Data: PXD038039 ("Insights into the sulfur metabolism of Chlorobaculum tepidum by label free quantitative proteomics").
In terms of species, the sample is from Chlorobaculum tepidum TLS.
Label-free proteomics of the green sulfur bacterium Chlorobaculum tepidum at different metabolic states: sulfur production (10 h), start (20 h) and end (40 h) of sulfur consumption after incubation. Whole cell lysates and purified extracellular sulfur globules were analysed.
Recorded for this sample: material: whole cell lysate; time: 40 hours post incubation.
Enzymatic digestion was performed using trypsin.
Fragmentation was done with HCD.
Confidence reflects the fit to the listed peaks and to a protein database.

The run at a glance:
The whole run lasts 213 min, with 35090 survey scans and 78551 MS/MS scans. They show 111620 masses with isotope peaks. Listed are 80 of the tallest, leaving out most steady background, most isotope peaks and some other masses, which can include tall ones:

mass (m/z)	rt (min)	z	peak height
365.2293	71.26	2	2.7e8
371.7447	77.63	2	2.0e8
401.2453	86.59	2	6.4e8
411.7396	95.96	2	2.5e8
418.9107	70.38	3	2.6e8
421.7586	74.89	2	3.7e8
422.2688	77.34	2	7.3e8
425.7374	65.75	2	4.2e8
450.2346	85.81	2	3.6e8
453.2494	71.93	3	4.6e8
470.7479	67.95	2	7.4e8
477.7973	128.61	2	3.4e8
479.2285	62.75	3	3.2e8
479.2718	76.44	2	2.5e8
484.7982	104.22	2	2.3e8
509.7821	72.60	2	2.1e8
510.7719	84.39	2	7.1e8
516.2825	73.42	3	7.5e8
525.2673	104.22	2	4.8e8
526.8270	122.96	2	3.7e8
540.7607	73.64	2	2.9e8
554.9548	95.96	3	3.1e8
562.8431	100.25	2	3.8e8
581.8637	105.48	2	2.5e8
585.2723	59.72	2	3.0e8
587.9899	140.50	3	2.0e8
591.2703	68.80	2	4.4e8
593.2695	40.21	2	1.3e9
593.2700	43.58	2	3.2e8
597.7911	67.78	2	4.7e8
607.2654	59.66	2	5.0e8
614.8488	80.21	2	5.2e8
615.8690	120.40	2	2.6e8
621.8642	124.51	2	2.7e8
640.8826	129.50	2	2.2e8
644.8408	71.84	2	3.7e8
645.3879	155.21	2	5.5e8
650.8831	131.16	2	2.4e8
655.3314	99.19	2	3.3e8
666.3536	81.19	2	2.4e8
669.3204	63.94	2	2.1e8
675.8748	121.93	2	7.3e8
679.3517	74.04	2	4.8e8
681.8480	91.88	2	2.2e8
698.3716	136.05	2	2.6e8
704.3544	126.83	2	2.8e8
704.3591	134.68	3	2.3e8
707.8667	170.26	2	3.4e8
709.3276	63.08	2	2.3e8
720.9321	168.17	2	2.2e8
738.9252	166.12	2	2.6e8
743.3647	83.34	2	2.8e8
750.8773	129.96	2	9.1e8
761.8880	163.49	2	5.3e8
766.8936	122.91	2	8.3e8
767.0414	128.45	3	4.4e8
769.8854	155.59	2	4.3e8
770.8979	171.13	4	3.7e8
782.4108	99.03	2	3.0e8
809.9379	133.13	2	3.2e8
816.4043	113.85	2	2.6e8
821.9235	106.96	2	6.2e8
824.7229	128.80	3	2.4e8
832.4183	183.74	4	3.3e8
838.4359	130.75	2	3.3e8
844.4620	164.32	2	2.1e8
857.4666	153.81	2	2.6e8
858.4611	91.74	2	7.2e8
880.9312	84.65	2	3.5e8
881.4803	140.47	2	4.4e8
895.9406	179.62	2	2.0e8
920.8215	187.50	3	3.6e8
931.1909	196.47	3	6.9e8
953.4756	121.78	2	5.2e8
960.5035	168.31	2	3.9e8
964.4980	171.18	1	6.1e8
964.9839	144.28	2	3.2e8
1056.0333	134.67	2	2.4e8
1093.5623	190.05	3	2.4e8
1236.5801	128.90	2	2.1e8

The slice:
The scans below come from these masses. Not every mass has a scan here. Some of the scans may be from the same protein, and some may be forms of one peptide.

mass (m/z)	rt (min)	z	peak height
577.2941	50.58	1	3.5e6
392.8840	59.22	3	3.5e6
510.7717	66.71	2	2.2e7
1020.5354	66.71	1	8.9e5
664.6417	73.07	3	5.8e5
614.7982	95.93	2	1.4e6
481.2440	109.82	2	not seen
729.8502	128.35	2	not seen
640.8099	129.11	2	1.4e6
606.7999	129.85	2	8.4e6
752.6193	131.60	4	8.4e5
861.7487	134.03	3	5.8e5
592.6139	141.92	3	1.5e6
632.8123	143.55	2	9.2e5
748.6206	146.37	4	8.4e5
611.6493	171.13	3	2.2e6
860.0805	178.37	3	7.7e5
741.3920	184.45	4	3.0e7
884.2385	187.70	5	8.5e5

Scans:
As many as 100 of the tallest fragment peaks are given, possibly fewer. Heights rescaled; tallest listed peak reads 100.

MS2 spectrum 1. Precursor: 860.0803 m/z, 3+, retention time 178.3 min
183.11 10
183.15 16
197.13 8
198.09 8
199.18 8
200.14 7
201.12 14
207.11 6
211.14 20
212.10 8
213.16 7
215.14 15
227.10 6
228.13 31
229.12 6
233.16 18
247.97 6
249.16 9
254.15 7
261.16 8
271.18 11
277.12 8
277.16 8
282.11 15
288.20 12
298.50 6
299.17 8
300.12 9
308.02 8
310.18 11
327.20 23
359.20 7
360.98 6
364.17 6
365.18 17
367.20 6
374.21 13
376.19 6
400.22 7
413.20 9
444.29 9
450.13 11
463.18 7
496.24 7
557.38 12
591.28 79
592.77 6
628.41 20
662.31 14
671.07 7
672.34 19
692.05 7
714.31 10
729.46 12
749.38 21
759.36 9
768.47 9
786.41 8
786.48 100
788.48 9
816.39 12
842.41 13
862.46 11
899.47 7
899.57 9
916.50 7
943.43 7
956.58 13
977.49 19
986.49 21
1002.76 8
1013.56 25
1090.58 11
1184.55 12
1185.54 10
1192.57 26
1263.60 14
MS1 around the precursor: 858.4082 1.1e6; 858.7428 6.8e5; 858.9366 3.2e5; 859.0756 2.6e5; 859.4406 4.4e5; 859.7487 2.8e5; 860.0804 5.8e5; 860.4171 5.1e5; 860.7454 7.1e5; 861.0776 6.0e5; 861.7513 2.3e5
Peak labels: 310.18: y2; 672.34: y5; 899.47: y7; 986.49: y8; 300.12: b3; 413.20: b4; 282.11: b3-18
Candidates, best first:
  DSPLYLLWDM[Oxidation]NNISNISFQYK via the M+1 peak | 0.40
  DSPLYLLWDM[Oxidation]N[Deamidated]NISNISFQYK | 0.15
  DSPLYLLWDM[Oxidation]NN[Deamidated]ISNISFQYK | 0.15
  DSPLYLLW[Oxidation]DMNNISNISFQYK via the M+1 peak | 0.10

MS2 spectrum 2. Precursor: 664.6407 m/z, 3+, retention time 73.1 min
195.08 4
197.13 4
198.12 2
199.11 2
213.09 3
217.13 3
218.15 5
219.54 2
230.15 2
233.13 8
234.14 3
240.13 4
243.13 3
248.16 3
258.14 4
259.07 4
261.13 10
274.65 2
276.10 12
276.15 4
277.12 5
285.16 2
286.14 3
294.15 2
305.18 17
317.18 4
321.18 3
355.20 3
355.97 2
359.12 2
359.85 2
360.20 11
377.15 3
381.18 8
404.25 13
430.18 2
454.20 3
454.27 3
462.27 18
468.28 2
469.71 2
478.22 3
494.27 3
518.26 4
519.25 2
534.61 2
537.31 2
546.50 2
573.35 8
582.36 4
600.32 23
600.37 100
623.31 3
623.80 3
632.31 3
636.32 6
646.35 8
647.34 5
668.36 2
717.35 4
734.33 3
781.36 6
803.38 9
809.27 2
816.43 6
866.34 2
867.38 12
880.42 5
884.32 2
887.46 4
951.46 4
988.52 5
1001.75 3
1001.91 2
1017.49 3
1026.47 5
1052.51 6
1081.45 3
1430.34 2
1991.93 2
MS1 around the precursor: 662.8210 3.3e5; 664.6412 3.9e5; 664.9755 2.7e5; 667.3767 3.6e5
Peak labels: 294.15: y2; 381.18: y3; 494.27: y4; 623.31: y5; 867.38: y7; 668.36: b6; 1026.47: b9; 230.15: y2-64; 317.18: y3-64; 803.38: y7-64
Candidates, best first:
  APEKLEDQDVDEEISM[Oxidation]K | 0.90
Probable second peptide in the scan: M[Oxidation]QTAVM[Oxidation]GDPFAK (2+), giving 218.15: y2; 276.10: b2; 377.15: b3; 462.27: y4; 781.36: y7; 866.34: b8; 880.42: y8; 951.46: y9; 1052.51: y10

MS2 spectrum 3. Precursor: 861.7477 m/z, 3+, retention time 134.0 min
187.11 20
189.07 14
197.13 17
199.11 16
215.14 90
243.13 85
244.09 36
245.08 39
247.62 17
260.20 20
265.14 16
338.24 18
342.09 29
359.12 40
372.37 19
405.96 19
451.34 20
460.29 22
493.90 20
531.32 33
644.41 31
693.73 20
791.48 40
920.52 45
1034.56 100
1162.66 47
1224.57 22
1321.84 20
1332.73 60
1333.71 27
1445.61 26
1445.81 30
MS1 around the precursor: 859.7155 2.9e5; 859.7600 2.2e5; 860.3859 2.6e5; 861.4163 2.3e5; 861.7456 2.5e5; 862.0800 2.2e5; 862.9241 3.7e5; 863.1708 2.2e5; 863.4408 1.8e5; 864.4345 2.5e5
Peak labels: 460.29: y4; 531.32: y5; 644.41: y6; 791.48: y7; 920.52: y8; 1034.56: y9; 1162.66: y10; 243.13: b2; 1332.73: y12-64; 1445.81: y13-64; 215.14: a2; 244.09: internal-DQ; 245.08: internal-ED; 359.12: internal-DQD
Candidates, best first:
  LEDQDVDEEISM[Oxidation]KNEFLATIAR via the M+1 peak | 0.90

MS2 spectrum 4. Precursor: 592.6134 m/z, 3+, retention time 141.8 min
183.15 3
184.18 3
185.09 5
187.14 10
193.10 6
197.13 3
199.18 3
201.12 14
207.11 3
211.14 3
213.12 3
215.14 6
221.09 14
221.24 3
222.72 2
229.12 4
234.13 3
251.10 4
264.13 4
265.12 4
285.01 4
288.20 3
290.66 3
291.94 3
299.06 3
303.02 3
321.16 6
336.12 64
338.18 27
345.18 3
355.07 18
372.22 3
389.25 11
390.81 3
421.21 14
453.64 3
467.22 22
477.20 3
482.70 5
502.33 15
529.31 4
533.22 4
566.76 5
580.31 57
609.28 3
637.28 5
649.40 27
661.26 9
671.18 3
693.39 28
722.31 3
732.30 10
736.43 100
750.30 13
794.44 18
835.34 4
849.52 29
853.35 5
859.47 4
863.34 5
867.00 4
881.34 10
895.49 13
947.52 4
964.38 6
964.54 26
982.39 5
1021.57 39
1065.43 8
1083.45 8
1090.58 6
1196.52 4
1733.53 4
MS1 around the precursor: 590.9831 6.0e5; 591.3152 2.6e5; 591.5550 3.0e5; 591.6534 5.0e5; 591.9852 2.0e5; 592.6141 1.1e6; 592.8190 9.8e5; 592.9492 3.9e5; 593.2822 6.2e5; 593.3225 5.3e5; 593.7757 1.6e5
Peak labels: 338.18: y2; 467.22: y3; 580.31: y4; 290.66: y4^2; 693.39: y5; 794.44: y6; 895.49: y7; 750.30: b6; 881.34: b7; 982.39: b8; 1083.45: b9; 1196.52: b10; 321.16: y2-17; 661.26: b5-18; 732.30: b6-18; 863.34: b7-18; 964.38: b8-18; 482.70: b8-18^2; 1065.43: b9-18; 533.22: b9-18^2; 722.31: a6; 853.35: a7
Candidates, best first:
  EDYRDAMTTLLEYR | 0.99
Probable second peptide in the scan: YGDISFLTLR (2+), giving 221.09: b2; 288.20: y2; 336.12: b3; 389.25: y3; 502.33: y4; 649.40: y5; 736.43: y6; 849.52: y7; 964.54: y8; 1021.57: y9

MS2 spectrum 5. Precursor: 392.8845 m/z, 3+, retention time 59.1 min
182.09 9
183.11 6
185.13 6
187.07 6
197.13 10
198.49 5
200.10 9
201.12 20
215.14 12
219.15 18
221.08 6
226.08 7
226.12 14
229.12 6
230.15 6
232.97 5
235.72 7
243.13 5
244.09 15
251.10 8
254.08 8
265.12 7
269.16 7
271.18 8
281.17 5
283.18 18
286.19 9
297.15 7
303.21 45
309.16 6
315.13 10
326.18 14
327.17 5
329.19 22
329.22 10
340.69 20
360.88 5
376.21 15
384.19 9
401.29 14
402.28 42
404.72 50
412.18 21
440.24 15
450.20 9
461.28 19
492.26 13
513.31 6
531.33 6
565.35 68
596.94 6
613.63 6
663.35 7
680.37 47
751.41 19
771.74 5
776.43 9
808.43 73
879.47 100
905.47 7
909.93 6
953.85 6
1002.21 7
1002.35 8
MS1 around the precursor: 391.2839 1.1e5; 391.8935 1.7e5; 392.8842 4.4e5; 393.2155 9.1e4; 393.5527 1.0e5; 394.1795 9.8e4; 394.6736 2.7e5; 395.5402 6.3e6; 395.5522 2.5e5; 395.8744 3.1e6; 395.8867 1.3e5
Peak labels: 303.21: y2; 402.28: y3; 565.35: y4; 283.18: y4^2; 680.37: y5; 340.69: y5^2; 751.41: y6; 376.21: y6^2; 808.43: y7; 404.72: y7^2; 879.47: y8; 440.24: y8^2; 326.18: y9^3; 201.12: b2; 286.19: y2-17; 663.35: y5-17; 183.11: b2-18; 187.07: internal-AD; 200.10: internal-AGA; 226.12: internal-PAG; 244.09: internal-GAD; 297.15: internal-PAGA; 315.13: internal-AGAD; 412.18: internal-PAGAD
Candidates, best first:
  SIPAGADYVKR | 0.99

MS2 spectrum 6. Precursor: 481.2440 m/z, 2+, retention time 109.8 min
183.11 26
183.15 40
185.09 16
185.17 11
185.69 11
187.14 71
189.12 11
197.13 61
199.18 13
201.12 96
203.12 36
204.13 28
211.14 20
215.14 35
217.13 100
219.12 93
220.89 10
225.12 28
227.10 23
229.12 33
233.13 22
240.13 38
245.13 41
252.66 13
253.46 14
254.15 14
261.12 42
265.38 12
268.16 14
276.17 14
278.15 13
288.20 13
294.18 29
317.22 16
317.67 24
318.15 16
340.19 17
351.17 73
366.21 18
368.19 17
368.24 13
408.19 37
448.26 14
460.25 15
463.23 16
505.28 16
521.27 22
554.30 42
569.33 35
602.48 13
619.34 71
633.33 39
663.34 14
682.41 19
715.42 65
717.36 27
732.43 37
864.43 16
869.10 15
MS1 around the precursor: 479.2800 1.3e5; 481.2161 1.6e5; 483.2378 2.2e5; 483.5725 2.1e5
Peak labels: 294.18: y2; 554.30: y4; 717.36: y5; 864.43: y6; 245.13: b2; 408.19: b3; 276.17: y2-18; 217.13: a2
Candidates, best first:
  PFYPYFK | 0.50

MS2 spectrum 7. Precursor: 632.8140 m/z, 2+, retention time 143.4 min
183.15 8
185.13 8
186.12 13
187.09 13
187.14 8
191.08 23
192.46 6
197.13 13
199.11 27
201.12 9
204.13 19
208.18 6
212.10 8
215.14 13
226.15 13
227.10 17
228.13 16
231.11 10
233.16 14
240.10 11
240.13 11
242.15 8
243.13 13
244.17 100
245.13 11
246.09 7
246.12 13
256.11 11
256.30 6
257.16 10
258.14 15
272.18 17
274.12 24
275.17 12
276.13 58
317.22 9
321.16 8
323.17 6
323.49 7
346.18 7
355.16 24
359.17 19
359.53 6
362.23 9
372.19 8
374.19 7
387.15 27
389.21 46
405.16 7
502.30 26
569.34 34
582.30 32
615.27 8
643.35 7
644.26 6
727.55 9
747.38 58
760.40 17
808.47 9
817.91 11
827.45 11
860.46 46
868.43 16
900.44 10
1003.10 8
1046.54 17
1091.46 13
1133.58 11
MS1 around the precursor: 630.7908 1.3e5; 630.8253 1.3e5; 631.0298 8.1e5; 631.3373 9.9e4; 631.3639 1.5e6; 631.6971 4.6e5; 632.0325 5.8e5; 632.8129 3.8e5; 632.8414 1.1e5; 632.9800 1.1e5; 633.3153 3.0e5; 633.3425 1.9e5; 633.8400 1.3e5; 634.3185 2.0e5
Peak labels: 275.17: y2; 389.21: y3; 502.30: y4; 747.38: y6; 374.19: y6^2; 860.46: y7; 1046.54: y8; 1133.58: y9; 405.16: b3; 257.16: y2-18; 258.14: y2-17; 372.19: y3-17; 387.15: b3-18; 191.08: a2; 359.17: internal-LNM
Candidates, best first:
  MSWLNMLNQK | 0.99

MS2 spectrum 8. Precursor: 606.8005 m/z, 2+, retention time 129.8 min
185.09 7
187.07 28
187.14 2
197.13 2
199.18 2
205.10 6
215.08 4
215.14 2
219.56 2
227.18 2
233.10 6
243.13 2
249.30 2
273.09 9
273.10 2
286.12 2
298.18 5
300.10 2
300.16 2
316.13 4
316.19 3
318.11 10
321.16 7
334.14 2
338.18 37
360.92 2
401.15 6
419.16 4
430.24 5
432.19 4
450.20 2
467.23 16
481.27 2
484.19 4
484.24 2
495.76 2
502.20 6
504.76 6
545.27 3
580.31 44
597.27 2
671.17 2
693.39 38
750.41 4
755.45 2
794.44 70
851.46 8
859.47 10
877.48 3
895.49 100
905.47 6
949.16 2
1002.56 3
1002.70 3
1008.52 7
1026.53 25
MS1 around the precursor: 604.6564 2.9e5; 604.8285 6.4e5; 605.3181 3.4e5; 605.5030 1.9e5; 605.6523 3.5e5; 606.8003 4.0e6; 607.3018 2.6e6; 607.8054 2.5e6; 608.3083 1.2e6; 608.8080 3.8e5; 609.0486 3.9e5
Relative to scan 4, this peptide measures about 563.23 Da lighter. Shared peaks include scan 4's y2, y3, y4, y5, y6 and y7. Moved by the same mass: scan 4's b6 to 187.07 (b2 here), b7 to 318.11 (b3 here), b8 to 419.16 (b4 here).
Peak labels: 338.18: y2; 467.23: y3; 580.31: y4; 693.39: y5; 794.44: y6; 895.49: y7; 1026.53: y8; 187.07: b2; 318.11: b3; 419.16: b4; 321.16: y2-17; 450.20: y3-17; 877.48: y7-18; 1008.52: y8-18; 504.76: y8-18^2; 300.10: b3-18; 401.15: b4-18; 502.20: b5-18; 187.14: internal-TL-28; 197.13: internal-TL-18; 199.18: internal-LL-28; 205.10: internal-MT-28; 215.08: internal-MT-18; 215.14: internal-TL; 227.18: internal-LL; 233.10: internal-MT; 243.13: internal-LE; 298.18: internal-TTL-18; 316.13: internal-MTT-18; 316.19: internal-TTL; 334.14: internal-MTT
Candidates, best first:
  DAMTTLLEYR | 0.99

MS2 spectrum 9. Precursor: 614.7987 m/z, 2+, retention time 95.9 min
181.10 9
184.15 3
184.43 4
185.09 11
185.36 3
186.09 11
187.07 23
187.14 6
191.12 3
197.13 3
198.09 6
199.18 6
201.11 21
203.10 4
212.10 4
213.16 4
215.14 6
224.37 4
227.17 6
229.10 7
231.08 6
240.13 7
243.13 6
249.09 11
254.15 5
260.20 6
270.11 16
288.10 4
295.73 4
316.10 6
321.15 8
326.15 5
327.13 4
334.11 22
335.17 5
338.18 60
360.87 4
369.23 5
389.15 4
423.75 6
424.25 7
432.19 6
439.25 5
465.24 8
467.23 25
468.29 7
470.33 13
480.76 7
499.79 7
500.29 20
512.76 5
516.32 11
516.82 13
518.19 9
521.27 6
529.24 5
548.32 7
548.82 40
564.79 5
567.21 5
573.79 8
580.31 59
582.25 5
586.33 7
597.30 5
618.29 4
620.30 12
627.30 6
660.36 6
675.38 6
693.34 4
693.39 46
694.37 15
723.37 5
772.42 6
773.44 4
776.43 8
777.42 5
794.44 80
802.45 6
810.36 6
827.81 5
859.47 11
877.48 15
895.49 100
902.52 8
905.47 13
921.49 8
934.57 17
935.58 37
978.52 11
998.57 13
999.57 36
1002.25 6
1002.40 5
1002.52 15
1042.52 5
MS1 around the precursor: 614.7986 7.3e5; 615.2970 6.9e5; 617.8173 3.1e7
Relative to scan 8, the neutral mass is about 16.00 Da heavier. The peaks in common include that scan's b2, y2, y3, y4, y5, y6 and y7. Moved by the same mass: scan 8's b3 to 334.11, y8 to 1042.52.
Peak labels: 338.18: y2; 467.23: y3; 580.31: y4; 693.39: y5; 794.44: y6; 895.49: y7; 1042.52: y8; 187.07: b2; 334.11: b3; 321.15: y2-17; 675.38: y5-18; 776.43: y6-18; 877.48: y7-18; 439.25: y7-18^2; 978.52: y8-64; 512.76: y8-18^2; 270.11: b3-64; 316.10: b3-18; 518.19: b5-18; 185.09: internal-TT-18; 187.14: internal-TL-28; 197.13: internal-TL-18; 199.18: internal-LL-28; 203.10: internal-TT; 215.14: internal-TL; 227.17: internal-LL; 231.08: internal-M[Oxidation]T-18; 243.13: internal-LE; 249.09: internal-M[Oxidation]T
Candidates, best first:
  DAM[Oxidation]TTLLEYR | 0.99

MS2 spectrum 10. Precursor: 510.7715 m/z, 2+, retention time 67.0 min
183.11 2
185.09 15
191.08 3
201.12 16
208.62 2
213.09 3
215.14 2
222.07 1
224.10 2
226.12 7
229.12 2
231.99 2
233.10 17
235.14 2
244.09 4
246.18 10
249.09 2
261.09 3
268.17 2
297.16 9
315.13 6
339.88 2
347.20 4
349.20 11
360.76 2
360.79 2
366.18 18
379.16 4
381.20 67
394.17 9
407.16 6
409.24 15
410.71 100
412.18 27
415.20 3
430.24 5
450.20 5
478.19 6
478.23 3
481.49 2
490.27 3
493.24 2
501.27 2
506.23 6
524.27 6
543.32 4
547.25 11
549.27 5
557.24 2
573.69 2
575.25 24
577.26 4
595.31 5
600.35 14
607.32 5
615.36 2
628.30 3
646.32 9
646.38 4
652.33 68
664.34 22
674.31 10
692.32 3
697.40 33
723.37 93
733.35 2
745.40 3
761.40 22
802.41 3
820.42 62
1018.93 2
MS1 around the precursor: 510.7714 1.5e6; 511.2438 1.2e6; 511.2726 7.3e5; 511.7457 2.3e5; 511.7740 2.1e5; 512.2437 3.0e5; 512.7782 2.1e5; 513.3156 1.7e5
Compared with scan 5, the neutral mass is about 156.10 Da lighter. The peaks in common include scan 5's b2. Shifted by that mass: scan 5's y3 to 246.18 (y2 here), y4 to 409.24 (y3 here), y5 to 524.27 (y4 here), y6 to 595.31 (y5 here), y7 to 652.33 (y6 here).
Peak labels: 246.18: y2; 409.24: y3; 524.27: y4; 595.31: y5; 652.33: y6; 723.37: y7; 820.42: y8; 410.71: y8^2; 201.12: b2; 802.41: y8-18; 183.11: b2-18; 226.12: internal-PAG; 244.09: internal-GAD; 297.16: internal-PAGA; 315.13: internal-AGAD; 407.16: internal-GADY; 412.18: internal-PAGAD; 575.25: internal-PAGADY
Candidates, best first:
  SIPAGADYVK | 0.99
Probable second peptide in the scan: EMPGLM[Oxidation]ATR (2+), giving 261.09: b2; 347.20: y3; 607.32: y5; 664.34: y6; 761.40: y7

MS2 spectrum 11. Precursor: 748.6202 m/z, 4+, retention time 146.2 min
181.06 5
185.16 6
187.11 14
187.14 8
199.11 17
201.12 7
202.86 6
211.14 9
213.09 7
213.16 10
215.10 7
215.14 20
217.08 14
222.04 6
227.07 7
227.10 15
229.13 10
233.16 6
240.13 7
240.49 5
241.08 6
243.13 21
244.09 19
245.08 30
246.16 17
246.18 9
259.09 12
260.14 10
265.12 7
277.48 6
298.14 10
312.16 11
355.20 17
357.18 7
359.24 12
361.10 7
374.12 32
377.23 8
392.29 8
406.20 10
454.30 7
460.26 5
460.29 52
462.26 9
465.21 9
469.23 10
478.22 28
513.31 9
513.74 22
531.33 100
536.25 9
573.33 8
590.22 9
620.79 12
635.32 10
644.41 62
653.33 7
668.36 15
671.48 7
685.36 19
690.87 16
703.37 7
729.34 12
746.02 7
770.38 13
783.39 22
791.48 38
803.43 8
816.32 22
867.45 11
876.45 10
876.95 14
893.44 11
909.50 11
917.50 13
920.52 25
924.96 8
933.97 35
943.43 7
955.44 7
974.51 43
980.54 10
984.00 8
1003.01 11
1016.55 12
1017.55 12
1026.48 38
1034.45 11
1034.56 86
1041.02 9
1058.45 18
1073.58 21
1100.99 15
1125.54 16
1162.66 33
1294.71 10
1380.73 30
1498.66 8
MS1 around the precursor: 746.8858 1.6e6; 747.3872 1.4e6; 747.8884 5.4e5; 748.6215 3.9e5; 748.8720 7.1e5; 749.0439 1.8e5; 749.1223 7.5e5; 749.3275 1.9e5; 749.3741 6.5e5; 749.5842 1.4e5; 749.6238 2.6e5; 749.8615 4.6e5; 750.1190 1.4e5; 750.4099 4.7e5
Relative to scan 2, this peptide measures about 999.55 Da heavier. Recurring here: scan 2's b6 and b9. Shifted by that mass: that scan's y3 to 1380.73 (y12 here).
Peak labels: 246.16: y2; 359.24: y3; 460.29: y4; 531.33: y5; 644.41: y6; 791.48: y7; 920.52: y8; 1034.56: y9; 1162.66: y10; 1380.73: y12; 690.87: y12^2; 876.45: y15^2; 933.97: y16^2; 1041.02: y18^2; 298.14: b3; 668.36: b6; 783.39: b7; 1026.48: b9; 513.74: b9^2; 1125.54: b10; 620.79: b11^2; 1498.66: b13; 1100.99: b19^2; 229.13: y2-17; 513.31: y5-18; 1016.55: y9-18; 867.45: y15-18^2; 924.96: y16-18^2; 893.44: b8-18; 187.11: internal-DV-28; 187.14: internal-TI-28; 199.11: internal-PE-28; 201.12: internal-IS; 215.10: internal-DV; 215.14: internal-TI; 217.08: internal-ED-28; 227.07: internal-ED-18; 227.10: internal-PE; 241.08: internal-EE-18; 243.13: internal-LE; 244.09: internal-DQ; 245.08: internal-ED; 259.09: internal-EE; 260.14: internal-MK; 355.20: internal-PEK; 374.12: internal-DEE; 460.26: internal-ISMK; 876.95: y15^2 iso1; 1017.55: y9-18 iso1
Candidates, best first:
  APEKLEDQDVDEEISMKNEFLATIAR | 0.99

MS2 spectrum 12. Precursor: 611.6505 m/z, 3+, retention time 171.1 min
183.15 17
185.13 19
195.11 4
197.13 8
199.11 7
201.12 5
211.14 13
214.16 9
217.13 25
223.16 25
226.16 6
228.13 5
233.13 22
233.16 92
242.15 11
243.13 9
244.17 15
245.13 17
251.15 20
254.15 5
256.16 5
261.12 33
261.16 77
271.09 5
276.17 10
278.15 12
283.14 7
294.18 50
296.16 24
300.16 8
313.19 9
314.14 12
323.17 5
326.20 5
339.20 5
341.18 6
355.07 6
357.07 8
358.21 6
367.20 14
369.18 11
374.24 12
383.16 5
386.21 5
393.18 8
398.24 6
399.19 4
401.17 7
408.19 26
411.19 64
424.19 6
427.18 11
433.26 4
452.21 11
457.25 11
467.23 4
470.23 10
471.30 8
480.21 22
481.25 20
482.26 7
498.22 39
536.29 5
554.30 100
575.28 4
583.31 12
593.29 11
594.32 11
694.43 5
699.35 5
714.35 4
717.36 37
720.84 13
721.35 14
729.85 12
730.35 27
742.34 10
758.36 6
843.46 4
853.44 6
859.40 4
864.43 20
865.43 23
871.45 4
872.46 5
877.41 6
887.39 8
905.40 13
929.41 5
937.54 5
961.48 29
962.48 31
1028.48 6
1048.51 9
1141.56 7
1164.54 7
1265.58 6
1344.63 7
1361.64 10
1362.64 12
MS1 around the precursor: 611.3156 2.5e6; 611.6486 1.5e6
Peak labels: 294.18: y2; 457.25: y3; 554.30: y4; 717.36: y5; 864.43: y6; 961.48: y7; 481.25: y7^2; 1048.51: y8; 1361.64: y11; 729.85: y12^2; 261.16: b2; 374.24: b3; 471.30: b4; 871.45: b8; 276.17: y2-18; 536.29: y4-18; 1344.63: y11-17; 720.84: y12-18^2; 853.44: b8-18; 233.16: a2; 843.46: a8; 278.15: internal-PPT-18; 296.16: internal-PPT; 314.14: internal-PTD; 358.21: internal-FLP; 401.17: internal-PTDS; 408.19: internal-PFY; 411.19: internal-PPTD; 424.19: internal-YPY; 498.22: internal-PPTDS; 721.35: y12-18^2 iso1; 730.35: y12^2 iso1; 865.43: y6 iso1; 872.46: b8 iso1; 962.48: y7 iso1; 1362.64: y11 iso1
Candidates, best first:
  IFLPPTDSPFYPYFK via the M+1 peak | 0.99

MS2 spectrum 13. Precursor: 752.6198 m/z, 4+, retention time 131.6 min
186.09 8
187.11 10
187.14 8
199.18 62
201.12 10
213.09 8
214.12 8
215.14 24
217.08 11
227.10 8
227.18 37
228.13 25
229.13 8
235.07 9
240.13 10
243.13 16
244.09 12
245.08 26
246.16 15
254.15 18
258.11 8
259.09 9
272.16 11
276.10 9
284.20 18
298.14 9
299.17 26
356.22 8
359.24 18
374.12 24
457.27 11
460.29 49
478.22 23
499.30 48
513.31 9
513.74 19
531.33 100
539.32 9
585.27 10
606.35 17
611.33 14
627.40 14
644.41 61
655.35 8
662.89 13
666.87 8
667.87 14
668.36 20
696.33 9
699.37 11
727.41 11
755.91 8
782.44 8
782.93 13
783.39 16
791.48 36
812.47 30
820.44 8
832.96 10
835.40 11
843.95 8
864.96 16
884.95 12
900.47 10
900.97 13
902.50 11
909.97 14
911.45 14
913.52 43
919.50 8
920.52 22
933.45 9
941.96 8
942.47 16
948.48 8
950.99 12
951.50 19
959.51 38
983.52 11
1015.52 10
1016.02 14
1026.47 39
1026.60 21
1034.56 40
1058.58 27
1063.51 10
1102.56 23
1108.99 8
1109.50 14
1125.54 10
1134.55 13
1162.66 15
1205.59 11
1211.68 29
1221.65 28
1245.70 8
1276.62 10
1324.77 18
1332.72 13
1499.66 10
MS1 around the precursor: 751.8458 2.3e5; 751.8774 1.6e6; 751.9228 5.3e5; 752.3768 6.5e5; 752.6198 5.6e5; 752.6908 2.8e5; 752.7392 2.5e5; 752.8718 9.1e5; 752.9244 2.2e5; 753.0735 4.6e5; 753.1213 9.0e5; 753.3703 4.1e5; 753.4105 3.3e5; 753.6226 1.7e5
Against scan 11, the neutral mass is about 16.00 Da heavier. The peaks in common include scan 11's y3, y4, y5, y6, y7, y8, y9 and y10. Moved by the same mass, divided by the ion's charge: scan 11's b19^2 to 1108.99, y16^2 to 941.96.
Peak labels: 246.16: y2; 359.24: y3; 460.29: y4; 531.33: y5; 644.41: y6; 791.48: y7; 920.52: y8; 1034.56: y9; 1162.66: y10; 655.35: y11^2; 941.96: y16^2; 298.14: b3; 539.32: b5; 668.36: b6; 783.39: b7; 911.45: b8; 1026.47: b9; 513.74: b9^2; 1125.54: b10; 1108.99: b19^2; 229.13: y2-17; 513.31: y5-18; 902.50: y8-18; 1245.70: y11-64; 1332.72: y12-64; 909.97: y16-64^2; 933.45: y16-17^2; 374.12: internal-DEE; 942.47: y16^2 iso1; 1109.50: b19^2 iso1
Candidates, best first:
  APEKLEDQDVDEEISM[Oxidation]KNEFLATIAR | 0.99
Probable second peptide in the scan: LLETAM[Oxidation]QELGQITGQKPQVR (3+), giving 227.18: b2; 356.22: b3; 457.27: b4; 499.30: y4; 627.40: y5; 812.47: y7; 913.52: y8; 1026.60: y9; 1211.68: y11; 1324.77: y12

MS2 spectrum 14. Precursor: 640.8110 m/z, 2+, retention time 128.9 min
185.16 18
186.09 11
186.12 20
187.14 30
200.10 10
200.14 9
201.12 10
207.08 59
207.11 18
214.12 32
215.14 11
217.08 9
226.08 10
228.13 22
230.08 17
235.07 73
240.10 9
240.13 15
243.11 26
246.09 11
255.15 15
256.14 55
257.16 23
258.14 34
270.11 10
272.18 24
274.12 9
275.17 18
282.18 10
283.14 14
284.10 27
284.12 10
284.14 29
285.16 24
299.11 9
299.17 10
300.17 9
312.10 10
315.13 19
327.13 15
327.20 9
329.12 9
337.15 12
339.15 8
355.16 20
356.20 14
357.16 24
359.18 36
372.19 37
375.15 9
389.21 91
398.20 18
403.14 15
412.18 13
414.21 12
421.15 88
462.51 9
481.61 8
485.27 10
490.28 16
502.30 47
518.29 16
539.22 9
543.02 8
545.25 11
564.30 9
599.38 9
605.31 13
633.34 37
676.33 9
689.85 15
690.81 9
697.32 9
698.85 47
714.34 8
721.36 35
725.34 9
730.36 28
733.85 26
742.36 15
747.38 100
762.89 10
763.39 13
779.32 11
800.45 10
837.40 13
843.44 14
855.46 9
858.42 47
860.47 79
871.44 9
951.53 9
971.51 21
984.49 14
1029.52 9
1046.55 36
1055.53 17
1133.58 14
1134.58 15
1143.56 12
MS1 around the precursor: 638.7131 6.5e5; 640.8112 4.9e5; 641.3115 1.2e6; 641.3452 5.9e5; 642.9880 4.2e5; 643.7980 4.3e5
Relative to scan 7, the neutral mass is about 15.99 Da heavier. Shared peaks include that scan's y2, y3, y4, y6, y7, y8 and y9. Moved by the same mass: that scan's b3 to 421.15.
Peak labels: 275.17: y2; 389.21: y3; 502.30: y4; 633.34: y5; 747.38: y6; 860.47: y7; 1046.55: y8; 1133.58: y9; 235.07: b2; 421.15: b3; 779.32: b6; 257.16: y2-18; 258.14: y2-17; 372.19: y3-17; 485.27: y4-17; 730.36: y6-17; 843.44: y7-17; 1029.52: y8-17; 357.16: b3-64; 403.14: b3-18; 207.08: a2; 356.20: internal-LNQ; 359.18: internal-LNM; 414.21: internal-WLN; 545.25: internal-WLNM; 1134.58: y9 iso1
Candidates, best first:
  M[Oxidation]SWLNMLNQK | 0.99

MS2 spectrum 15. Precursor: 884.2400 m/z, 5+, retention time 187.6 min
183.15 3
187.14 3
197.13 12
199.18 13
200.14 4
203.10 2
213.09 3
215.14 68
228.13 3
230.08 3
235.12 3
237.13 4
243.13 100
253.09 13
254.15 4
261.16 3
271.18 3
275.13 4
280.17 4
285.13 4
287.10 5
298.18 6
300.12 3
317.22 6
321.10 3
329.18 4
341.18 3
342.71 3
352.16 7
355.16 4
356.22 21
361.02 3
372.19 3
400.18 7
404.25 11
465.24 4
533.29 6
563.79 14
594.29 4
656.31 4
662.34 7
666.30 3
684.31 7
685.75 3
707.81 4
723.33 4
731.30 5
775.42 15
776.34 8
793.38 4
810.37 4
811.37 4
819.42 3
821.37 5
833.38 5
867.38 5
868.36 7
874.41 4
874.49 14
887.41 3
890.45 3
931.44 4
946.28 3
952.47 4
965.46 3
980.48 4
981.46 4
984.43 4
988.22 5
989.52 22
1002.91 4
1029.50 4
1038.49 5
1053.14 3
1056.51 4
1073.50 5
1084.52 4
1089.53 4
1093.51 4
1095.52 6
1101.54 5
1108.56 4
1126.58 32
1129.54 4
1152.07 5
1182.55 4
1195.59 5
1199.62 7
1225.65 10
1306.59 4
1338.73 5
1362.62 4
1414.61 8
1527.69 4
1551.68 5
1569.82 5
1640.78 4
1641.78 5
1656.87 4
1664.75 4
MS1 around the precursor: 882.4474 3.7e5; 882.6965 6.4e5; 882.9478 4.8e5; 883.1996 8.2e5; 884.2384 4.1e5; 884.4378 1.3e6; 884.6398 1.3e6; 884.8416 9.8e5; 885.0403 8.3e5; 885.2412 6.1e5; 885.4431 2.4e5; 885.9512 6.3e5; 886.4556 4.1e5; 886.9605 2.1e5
Peak labels: 317.22: y3; 404.25: y4; 533.29: y5; 662.34: y6; 775.42: y7; 874.49: y8; 989.52: y9; 1126.58: y10; 563.79: y10^2; 1225.65: y11; 1338.73: y12; 1101.54: y20^2; 1199.62: y22^2; 243.13: b2; 356.22: b3; 819.42: y15-18^2; 215.14: a2; 197.13: internal-PV; 200.14: internal-NI-28; 228.13: internal-NI; 230.08: internal-DN; 235.12: internal-HP; 237.13: internal-VH; 253.09: internal-DH; 261.16: internal-IF; 275.13: internal-HH; 280.17: internal-PVT-18; 285.13: internal-FH; 287.10: internal-GDN; 298.18: internal-PVT; 329.18: internal-TLN; 352.16: internal-VHD; 400.18: internal-IGDN; 465.24: internal-LVHD
Candidates, best first:
  LELIGDNIFHHYVESDHPVTLNSMSTELVHDVLEESGIK | 0.90

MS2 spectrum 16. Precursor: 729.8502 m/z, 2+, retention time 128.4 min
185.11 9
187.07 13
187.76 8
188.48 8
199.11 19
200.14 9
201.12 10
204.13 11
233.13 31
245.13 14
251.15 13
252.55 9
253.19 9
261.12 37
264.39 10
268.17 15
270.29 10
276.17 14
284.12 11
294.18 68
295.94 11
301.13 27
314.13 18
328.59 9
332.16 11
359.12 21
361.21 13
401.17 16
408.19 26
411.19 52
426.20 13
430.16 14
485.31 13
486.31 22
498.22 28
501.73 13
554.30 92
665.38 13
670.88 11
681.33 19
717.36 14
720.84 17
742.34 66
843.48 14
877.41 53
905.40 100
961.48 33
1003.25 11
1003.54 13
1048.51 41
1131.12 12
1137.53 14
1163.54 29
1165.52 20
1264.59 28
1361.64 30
Peak labels: 294.18: y2; 554.30: y4; 717.36: y5; 961.48: y7; 1048.51: y8; 1163.54: y9; 1264.59: y10; 1361.64: y11; 681.33: y11^2; 411.19: b4; 498.22: b5; 742.34: b7; 905.40: b8; 1165.52: b10; 276.17: y2-18; 268.17: a3; 877.41: a8; 1137.53: a10; 720.84: prec-18^2; 199.11: internal-PT; 233.13: internal-YP-28; 245.13: internal-PF; 261.12: internal-YP; 314.13: internal-PTD; 332.16: internal-SPF; 401.17: internal-PTDS; 408.19: internal-PFY
Candidates, best first:
  PPTDSPFYPYFK | 0.99

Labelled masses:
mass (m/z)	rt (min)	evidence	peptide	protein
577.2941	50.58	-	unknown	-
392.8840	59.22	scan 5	SIPAGADYVKR	Transcriptional regulator (Q8KC55)
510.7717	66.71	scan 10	SIPAGADYVK	Transcriptional regulator (Q8KC55)
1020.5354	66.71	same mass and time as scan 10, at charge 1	SIPAGADYVK	Transcriptional regulator (Q8KC55)
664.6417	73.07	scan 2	APEKLEDQDVDEEISM[Oxidation]K	Transcriptional regulator (Q8KC55)
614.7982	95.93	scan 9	DAM[Oxidation]TTLLEYR	Transcriptional regulator (Q8KC55)
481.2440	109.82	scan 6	PFYPYFK (uncertain)	Transcriptional regulator (Q8KC55), if the peptide is right
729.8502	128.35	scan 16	PPTDSPFYPYFK	Transcriptional regulator (Q8KC55)
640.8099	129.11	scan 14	M[Oxidation]SWLNMLNQK	Transcriptional regulator (Q8KC55)
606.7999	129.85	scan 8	DAMTTLLEYR	Transcriptional regulator (Q8KC55)
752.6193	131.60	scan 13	APEKLEDQDVDEEISM[Oxidation]KNEFLATIAR	Transcriptional regulator (Q8KC55)
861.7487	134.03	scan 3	LEDQDVDEEISM[Oxidation]KNEFLATIAR via the M+1 peak	Transcriptional regulator (Q8KC55)
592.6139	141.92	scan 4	EDYRDAMTTLLEYR	Transcriptional regulator (Q8KC55)
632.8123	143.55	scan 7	MSWLNMLNQK	Transcriptional regulator (Q8KC55)
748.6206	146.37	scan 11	APEKLEDQDVDEEISMKNEFLATIAR	Transcriptional regulator (Q8KC55)
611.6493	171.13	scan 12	IFLPPTDSPFYPYFK via the M+1 peak	Transcriptional regulator (Q8KC55)
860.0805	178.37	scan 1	DSPLYLLWDM[Oxidation]NNISNISFQYK via the M+1 peak (modification uncertain)	Transcriptional regulator (Q8KC55)
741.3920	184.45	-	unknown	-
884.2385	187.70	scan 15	LELIGDNIFHHYVESDHPVTLNSMSTELVHDVLEESGIK	Transcriptional regulator (Q8KC55)

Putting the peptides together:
- Scans 1, 2, 3, 4, 5, 7, 8, 9, 10, 11, 12, 13, 14, 15 and 16: 12 peptides of Transcriptional regulator (CT1571, Q8KC55). These scans cover residues 23-93, 140-153 and 157-207 of its 412 residues. Scan 6 may belong here too.